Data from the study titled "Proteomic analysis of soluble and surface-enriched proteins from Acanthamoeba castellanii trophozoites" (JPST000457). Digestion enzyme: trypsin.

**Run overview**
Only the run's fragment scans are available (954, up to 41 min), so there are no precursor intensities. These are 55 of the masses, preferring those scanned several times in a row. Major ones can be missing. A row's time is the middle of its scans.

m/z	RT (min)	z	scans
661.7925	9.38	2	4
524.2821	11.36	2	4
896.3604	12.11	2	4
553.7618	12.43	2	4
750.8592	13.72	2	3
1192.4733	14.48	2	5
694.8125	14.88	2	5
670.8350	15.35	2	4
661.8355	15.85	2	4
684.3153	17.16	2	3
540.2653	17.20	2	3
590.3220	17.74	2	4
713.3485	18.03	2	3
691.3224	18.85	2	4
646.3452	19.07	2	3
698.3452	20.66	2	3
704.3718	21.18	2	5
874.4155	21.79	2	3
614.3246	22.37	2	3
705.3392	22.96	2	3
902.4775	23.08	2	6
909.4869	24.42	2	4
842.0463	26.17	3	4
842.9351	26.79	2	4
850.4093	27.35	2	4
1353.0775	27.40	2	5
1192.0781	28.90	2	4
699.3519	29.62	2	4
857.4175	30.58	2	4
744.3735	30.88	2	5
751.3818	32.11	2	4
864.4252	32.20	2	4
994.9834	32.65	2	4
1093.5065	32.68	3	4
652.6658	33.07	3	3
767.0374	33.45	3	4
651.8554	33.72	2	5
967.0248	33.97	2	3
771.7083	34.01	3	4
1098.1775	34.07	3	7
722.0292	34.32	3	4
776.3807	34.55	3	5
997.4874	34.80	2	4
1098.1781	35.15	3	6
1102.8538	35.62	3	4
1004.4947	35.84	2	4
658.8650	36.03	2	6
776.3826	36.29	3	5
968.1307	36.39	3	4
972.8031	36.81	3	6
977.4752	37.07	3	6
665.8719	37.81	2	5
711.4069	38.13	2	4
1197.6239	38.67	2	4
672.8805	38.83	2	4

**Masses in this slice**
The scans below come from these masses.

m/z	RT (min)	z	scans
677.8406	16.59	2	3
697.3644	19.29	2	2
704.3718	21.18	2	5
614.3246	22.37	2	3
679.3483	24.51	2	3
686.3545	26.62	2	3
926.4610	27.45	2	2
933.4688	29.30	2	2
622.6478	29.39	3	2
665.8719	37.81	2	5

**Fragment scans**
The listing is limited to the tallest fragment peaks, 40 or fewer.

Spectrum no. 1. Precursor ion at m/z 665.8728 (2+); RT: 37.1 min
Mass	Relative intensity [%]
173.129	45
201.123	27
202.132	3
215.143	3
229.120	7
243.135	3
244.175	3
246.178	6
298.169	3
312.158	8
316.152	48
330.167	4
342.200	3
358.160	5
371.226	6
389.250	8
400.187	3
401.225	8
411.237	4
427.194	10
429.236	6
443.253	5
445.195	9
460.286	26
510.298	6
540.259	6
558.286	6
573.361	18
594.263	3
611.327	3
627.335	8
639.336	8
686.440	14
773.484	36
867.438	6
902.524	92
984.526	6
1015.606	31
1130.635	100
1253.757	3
Top candidate: unassigned

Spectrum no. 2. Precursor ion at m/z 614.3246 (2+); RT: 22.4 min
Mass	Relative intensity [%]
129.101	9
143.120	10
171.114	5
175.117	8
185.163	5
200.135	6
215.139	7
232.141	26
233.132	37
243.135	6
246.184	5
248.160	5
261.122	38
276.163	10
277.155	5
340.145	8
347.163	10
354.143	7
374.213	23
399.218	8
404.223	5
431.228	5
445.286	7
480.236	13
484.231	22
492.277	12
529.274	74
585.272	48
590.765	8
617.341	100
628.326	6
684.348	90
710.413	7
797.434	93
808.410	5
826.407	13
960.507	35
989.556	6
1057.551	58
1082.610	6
Top candidate: GIPYLVTHDGR
How sure: almost certain
Peak assignments: 797.434 (y7) | 684.348 (y6) | 529.274 (y9^2) | 1057.551 (y9) | 585.272 (y5) | 261.122 (internal-PY) | 960.507 (y8) | 232.141 (y2) | 484.231 (y4) | 143.120 (a2) | 347.163 (y3) | 399.218 (y7^2) | 175.117 (y1) | 354.143 (internal-THD) | 431.228 (b4) | 277.155 (internal-YL) | 171.114 (b2)

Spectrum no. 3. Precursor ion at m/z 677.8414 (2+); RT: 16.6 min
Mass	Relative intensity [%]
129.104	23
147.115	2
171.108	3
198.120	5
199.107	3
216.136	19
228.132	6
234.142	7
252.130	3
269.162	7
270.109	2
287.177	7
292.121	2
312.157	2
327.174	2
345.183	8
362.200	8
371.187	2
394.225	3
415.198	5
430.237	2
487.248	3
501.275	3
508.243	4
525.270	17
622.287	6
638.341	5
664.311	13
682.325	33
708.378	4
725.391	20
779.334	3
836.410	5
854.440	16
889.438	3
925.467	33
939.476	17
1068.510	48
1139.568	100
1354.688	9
Top candidate: SKAE[+14.0157]AESLYQSK
How sure: highly likely
Peak assignments: 1139.568 (y10) | 1068.510 (y9) | 925.467 (y8) | 129.104 (y1-H2O) | 725.391 (y6) | 216.136 (b2) | 525.270 (y4) | 854.440 (y7) | 1354.688 (precursor) | 362.200 (y3) | 345.183 (y3-NH3) | 287.177 (b3) | 269.162 (b3-H2O) | 234.142 (y2) | 638.341 (y5) | 836.410 (y7-H2O) | 198.120 (b2-H2O) | 508.243 (y4-NH3) | 199.107 (b2-NH3) | 501.275 (b5) | 430.237 (b4) | 147.115 (y1)

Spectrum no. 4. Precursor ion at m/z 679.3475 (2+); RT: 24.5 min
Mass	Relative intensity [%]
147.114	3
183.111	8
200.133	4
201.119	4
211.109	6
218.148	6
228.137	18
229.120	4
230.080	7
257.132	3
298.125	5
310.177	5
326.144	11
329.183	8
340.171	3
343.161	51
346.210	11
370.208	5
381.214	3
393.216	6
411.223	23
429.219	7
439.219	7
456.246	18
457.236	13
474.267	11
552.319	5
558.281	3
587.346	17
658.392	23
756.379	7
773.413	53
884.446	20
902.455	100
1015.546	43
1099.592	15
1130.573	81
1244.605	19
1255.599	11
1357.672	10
Top candidate: LNDLEDALQQAK
How sure: almost certain
Peak assignments: 902.455 (y8) | 1130.573 (y10) | 773.413 (y7) | 343.161 (b3) | 1015.546 (y9) | 658.392 (y6) | 884.446 (b8) | 1244.605 (y11) | 228.137 (b2) | 456.246 (b4) | 587.346 (y5) | 457.236 (y4-NH3) | 474.267 (y4) | 346.210 (y3) | 329.183 (y3-NH3) | 756.379 (y7-NH3) | 230.080 (internal-ND) | 439.219 (b4-NH3) | 218.148 (y2) | 211.109 (b2-NH3) | 370.208 (internal-LQQ) | 229.120 (internal-DL) | 147.114 (y1)

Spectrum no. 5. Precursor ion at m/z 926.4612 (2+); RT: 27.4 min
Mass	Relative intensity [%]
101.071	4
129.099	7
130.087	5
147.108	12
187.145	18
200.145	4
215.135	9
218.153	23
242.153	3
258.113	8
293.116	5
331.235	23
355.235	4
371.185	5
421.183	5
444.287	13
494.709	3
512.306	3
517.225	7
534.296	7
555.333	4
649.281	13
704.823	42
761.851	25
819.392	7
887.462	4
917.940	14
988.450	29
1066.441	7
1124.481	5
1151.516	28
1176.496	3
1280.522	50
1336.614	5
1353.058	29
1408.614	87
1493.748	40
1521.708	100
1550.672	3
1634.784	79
Top candidate: TLNDMRQEYEQLIAK
How sure: highly likely
Peak assignments: 1521.708 (b12) | 1408.614 (b11) | 1634.784 (b13) | 704.823 (b11^2) | 988.450 (b8) | 1151.516 (b9) | 218.153 (y2) | 331.235 (y3) | 187.145 (a2) | 917.940 (precursor-NH3^2) | 215.135 (b2) | 819.392 (y13^2) | 130.087 (y1-NH3) | 293.116 (internal-EY) | 101.071 (Imm-Q) | 355.235 (internal-QLI)

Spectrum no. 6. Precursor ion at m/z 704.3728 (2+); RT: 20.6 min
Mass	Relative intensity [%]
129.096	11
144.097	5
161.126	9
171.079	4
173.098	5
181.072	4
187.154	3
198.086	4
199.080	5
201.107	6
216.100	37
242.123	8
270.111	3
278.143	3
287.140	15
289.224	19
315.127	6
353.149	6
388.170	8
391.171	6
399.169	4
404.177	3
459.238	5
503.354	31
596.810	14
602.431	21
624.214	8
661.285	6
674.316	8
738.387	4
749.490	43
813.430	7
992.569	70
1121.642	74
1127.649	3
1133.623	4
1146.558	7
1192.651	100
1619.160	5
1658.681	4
Top candidate: TNAENEFVTIKK[+14.0157]
How sure: about even
Other candidates: TNAENEFVTIK[+14.0157]K (about even)
Peak assignments (top candidate): 1192.651 (y10) | 1121.642 (y9) | 992.569 (y8) | 749.490 (y6) | 216.100 (b2) | 503.354 (y4) | 602.431 (y5) | 289.224 (y2) | 287.140 (b3) | 161.126 (y1) | 198.086 (b2-H2O) | 270.111 (b3-NH3)

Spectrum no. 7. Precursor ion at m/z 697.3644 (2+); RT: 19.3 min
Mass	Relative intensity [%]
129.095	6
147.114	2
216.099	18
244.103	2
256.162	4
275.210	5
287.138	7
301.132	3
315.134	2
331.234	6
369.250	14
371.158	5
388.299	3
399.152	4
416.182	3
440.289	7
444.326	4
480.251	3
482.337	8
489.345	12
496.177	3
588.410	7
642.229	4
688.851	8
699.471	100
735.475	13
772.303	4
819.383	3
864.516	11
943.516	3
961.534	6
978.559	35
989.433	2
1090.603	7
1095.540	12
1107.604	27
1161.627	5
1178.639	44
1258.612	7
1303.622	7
Top candidate: TNAENEFVTIKK
How sure: almost certain
Peak assignments: 1178.639 (y10) | 978.559 (y8) | 1107.604 (y9) | 216.099 (b2) | 735.475 (y6) | 489.345 (y4) | 864.516 (y7) | 688.851 (precursor-NH3^2) | 287.138 (b3) | 588.410 (y5) | 961.534 (y8-NH3) | 275.210 (y2) | 1161.627 (y10-NH3) | 399.152 (b4-NH3) | 642.229 (b6-NH3) | 388.299 (y3) | 416.182 (b4) | 147.114 (y1) | 989.433 (b9-NH3) | 315.134 (internal-NAE)

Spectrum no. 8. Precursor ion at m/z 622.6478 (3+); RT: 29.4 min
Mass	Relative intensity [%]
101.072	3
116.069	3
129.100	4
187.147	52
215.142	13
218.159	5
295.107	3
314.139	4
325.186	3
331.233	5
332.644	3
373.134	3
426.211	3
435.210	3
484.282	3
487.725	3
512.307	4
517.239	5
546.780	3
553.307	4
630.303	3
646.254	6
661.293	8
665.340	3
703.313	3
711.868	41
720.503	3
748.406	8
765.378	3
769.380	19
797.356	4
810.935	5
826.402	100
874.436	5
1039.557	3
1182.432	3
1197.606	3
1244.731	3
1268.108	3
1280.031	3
Top candidate: TLNDMRQE[+14.0157]YEQLIAK
How sure: less likely
Other candidates: TLNDMRQEYE[+14.0157]QLIAK (less likely); TLNDMR[+14.0157]QEYEQLIAK (less likely)
Peak assignments (top candidate): 826.402 (y13^2) | 711.868 (y11^2) | 769.380 (y12^2) | 874.436 (y14-NH3^2) | 331.233 (y3) | 129.100 (y1-H2O)

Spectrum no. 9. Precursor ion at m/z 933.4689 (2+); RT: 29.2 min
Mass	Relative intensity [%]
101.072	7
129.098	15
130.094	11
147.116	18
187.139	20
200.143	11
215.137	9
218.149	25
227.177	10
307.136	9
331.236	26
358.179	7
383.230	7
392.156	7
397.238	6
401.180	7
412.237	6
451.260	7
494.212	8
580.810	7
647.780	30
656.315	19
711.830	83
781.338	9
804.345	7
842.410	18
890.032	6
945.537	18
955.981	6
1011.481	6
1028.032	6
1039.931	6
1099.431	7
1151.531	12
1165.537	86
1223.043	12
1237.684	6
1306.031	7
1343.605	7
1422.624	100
Top candidate: no peptide assigned

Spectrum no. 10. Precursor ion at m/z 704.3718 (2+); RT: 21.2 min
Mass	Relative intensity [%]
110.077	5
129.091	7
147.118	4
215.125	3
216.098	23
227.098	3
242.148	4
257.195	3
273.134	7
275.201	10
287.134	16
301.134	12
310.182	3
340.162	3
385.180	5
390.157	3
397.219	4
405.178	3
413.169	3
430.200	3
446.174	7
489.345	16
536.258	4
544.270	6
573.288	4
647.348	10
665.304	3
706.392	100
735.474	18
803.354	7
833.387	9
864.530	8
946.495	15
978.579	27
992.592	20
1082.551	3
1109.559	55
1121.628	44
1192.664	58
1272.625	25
Against scan 7, this peptide measures about 14.01 Da heavier. The peaks in common include scan 7's b2, b3, y4, y6, y7 and y8. Shifted by that mass: that scan's b4 to 430.200, y9 to 1121.628, y10 to 1192.664.
Top candidate: TNAE[+14.0157]NEFVTIKK
How sure: highly likely
Peak assignments: 1192.664 (y10) | 1121.628 (y9) | 978.579 (y8) | 216.098 (b2) | 735.474 (y6) | 287.134 (b3) | 489.345 (y4) | 864.530 (y7) | 413.169 (b4-NH3) | 430.200 (b4)

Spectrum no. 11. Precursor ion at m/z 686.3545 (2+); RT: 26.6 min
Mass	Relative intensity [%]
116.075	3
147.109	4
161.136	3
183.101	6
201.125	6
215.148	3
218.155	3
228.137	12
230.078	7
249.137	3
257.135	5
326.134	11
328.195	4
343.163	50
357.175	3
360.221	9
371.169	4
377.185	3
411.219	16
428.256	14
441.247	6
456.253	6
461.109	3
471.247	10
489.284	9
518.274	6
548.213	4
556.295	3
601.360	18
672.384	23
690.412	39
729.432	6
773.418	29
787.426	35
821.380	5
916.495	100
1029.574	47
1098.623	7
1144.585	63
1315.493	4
Top candidate: unidentified

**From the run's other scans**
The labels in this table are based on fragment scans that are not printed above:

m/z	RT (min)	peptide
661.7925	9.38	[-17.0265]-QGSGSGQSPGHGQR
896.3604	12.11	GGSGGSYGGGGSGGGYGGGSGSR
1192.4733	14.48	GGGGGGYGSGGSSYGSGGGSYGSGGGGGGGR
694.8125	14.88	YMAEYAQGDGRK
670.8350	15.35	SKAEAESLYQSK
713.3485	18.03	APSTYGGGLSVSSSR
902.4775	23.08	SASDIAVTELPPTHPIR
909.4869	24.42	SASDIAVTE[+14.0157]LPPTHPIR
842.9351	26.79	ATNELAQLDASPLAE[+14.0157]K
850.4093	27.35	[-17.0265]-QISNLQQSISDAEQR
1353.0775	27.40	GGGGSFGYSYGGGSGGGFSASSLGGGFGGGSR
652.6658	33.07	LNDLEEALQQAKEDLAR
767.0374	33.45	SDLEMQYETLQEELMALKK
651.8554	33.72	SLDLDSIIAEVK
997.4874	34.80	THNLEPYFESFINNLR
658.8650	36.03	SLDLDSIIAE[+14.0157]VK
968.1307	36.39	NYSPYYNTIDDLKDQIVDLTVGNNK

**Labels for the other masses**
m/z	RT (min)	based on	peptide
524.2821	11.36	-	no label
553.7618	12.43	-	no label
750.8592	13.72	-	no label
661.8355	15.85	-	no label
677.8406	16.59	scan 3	SKAE[+14.0157]AESLYQSK
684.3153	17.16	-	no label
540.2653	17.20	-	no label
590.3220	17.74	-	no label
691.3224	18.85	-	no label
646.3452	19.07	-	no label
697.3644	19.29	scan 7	TNAENEFVTIKK
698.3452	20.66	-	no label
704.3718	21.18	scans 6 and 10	TNAE[+14.0157]NEFVTIKK
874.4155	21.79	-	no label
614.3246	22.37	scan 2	GIPYLVTHDGR
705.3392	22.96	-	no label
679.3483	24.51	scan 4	LNDLEDALQQAK
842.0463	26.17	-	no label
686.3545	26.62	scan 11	no label
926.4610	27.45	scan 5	TLNDMRQEYEQLIAK
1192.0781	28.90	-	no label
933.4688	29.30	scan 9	no label
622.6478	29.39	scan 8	TLNDMRQE[+14.0157]YEQLIAK (only a guess)
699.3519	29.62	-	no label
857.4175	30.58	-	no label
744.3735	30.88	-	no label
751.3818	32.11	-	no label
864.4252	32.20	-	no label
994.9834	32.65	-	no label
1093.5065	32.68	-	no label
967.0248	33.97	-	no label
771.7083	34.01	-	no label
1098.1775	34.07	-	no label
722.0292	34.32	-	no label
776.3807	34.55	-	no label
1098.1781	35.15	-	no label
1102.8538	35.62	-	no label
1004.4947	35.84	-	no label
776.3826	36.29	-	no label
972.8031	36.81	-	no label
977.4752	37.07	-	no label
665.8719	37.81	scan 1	no label
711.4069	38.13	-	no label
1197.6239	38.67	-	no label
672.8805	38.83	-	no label